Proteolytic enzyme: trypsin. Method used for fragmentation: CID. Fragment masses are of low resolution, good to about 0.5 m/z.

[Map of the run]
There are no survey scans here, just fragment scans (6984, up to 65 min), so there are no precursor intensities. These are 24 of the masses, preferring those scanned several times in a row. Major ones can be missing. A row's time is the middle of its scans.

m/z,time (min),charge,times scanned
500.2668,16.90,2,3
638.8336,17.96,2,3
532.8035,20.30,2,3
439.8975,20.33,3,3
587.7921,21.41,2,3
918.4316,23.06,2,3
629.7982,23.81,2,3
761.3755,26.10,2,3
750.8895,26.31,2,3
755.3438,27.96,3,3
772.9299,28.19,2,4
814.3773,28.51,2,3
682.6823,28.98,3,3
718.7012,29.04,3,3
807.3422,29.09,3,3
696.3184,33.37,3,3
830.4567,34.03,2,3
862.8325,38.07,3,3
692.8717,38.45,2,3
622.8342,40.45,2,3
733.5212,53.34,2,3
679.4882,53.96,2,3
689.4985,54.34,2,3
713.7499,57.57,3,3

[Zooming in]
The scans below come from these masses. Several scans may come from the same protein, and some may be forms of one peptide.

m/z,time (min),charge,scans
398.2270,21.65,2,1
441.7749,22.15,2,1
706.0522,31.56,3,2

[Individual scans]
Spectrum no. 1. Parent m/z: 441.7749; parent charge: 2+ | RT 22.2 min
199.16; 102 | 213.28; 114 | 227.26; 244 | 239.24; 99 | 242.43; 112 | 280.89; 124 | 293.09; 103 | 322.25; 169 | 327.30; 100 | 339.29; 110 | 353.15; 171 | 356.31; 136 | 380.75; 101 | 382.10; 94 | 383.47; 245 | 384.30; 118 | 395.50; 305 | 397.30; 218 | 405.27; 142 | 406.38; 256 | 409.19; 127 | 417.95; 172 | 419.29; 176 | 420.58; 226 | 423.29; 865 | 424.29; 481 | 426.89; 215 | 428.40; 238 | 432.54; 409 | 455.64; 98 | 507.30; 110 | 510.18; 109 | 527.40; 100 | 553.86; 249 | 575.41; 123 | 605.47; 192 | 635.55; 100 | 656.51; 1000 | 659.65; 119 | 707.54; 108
Match: ILEVPVGR (confidence 45%); else none of these (confidence 55%)
Fragment matches: 428.40 = y4, 527.40 = y5 +V, 656.51 = y6 +E, 227.26 = b2 +IL, 356.31 = b3 +E, 199.16 = a2, 432.54 = prec-H2O²⁺

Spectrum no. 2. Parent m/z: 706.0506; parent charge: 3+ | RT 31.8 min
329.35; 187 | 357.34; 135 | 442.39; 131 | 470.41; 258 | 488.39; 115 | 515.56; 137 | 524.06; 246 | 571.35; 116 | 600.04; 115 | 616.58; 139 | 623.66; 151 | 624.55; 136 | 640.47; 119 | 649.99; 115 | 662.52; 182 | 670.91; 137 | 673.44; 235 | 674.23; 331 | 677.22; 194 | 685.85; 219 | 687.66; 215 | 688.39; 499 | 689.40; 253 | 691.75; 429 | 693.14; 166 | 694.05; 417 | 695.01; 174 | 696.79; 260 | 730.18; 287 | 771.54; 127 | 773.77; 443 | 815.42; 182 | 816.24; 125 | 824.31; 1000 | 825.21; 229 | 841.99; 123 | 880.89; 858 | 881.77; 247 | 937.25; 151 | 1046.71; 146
Match: SGDVIVSLNGKPLNSFAELR (confidence 65%); else none of these (confidence 35%)
Fragment matches: 488.39 = y4, 1046.71 = y9, 524.06 = y9²⁺, 616.58 = y11²⁺ +GK, 673.44 = y12²⁺ +N, 730.18 = y13²⁺ +L, 773.77 = y14²⁺ +S, 677.22 = y19³⁺, 571.35 = b6, 771.54 = b8 +SL, 815.42 = b16²⁺

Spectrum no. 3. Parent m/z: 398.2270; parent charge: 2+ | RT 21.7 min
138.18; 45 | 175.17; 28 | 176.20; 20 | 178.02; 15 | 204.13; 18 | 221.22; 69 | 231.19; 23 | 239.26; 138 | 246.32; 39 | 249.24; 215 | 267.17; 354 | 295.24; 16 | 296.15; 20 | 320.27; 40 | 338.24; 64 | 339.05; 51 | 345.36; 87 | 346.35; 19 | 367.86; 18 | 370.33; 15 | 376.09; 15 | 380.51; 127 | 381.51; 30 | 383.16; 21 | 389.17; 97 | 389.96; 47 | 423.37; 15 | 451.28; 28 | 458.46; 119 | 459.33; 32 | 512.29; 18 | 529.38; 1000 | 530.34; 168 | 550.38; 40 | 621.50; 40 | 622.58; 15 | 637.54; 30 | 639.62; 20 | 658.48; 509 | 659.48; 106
Match: HEALVAR (confidence 99%)
Fragment matches: 175.17 = y1 +R, 246.32 = y2 +A, 345.36 = y3 +V, 458.46 = y4 +L, 529.38 = y5 +A, 658.48 = y6 +E, 267.17 = b2 +HE, 338.24 = b3 +A, 451.28 = b4 +L, 550.38 = b5 +V, 621.50 = b6 +A, 249.24 = b2-H2O, 320.27 = b3-H2O, 239.26 = a2, 389.17 = prec-H2O²⁺, 459.33 = y4 13C, 530.34 = y5 13C, 622.58 = b6 13C, 659.48 = y6 13C

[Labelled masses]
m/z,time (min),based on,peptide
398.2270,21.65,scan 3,HEALVAR
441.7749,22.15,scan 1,ILEVPVGR (only a guess)
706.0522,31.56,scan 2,SGDVIVSLNGKPLNSFAELR (uncertain)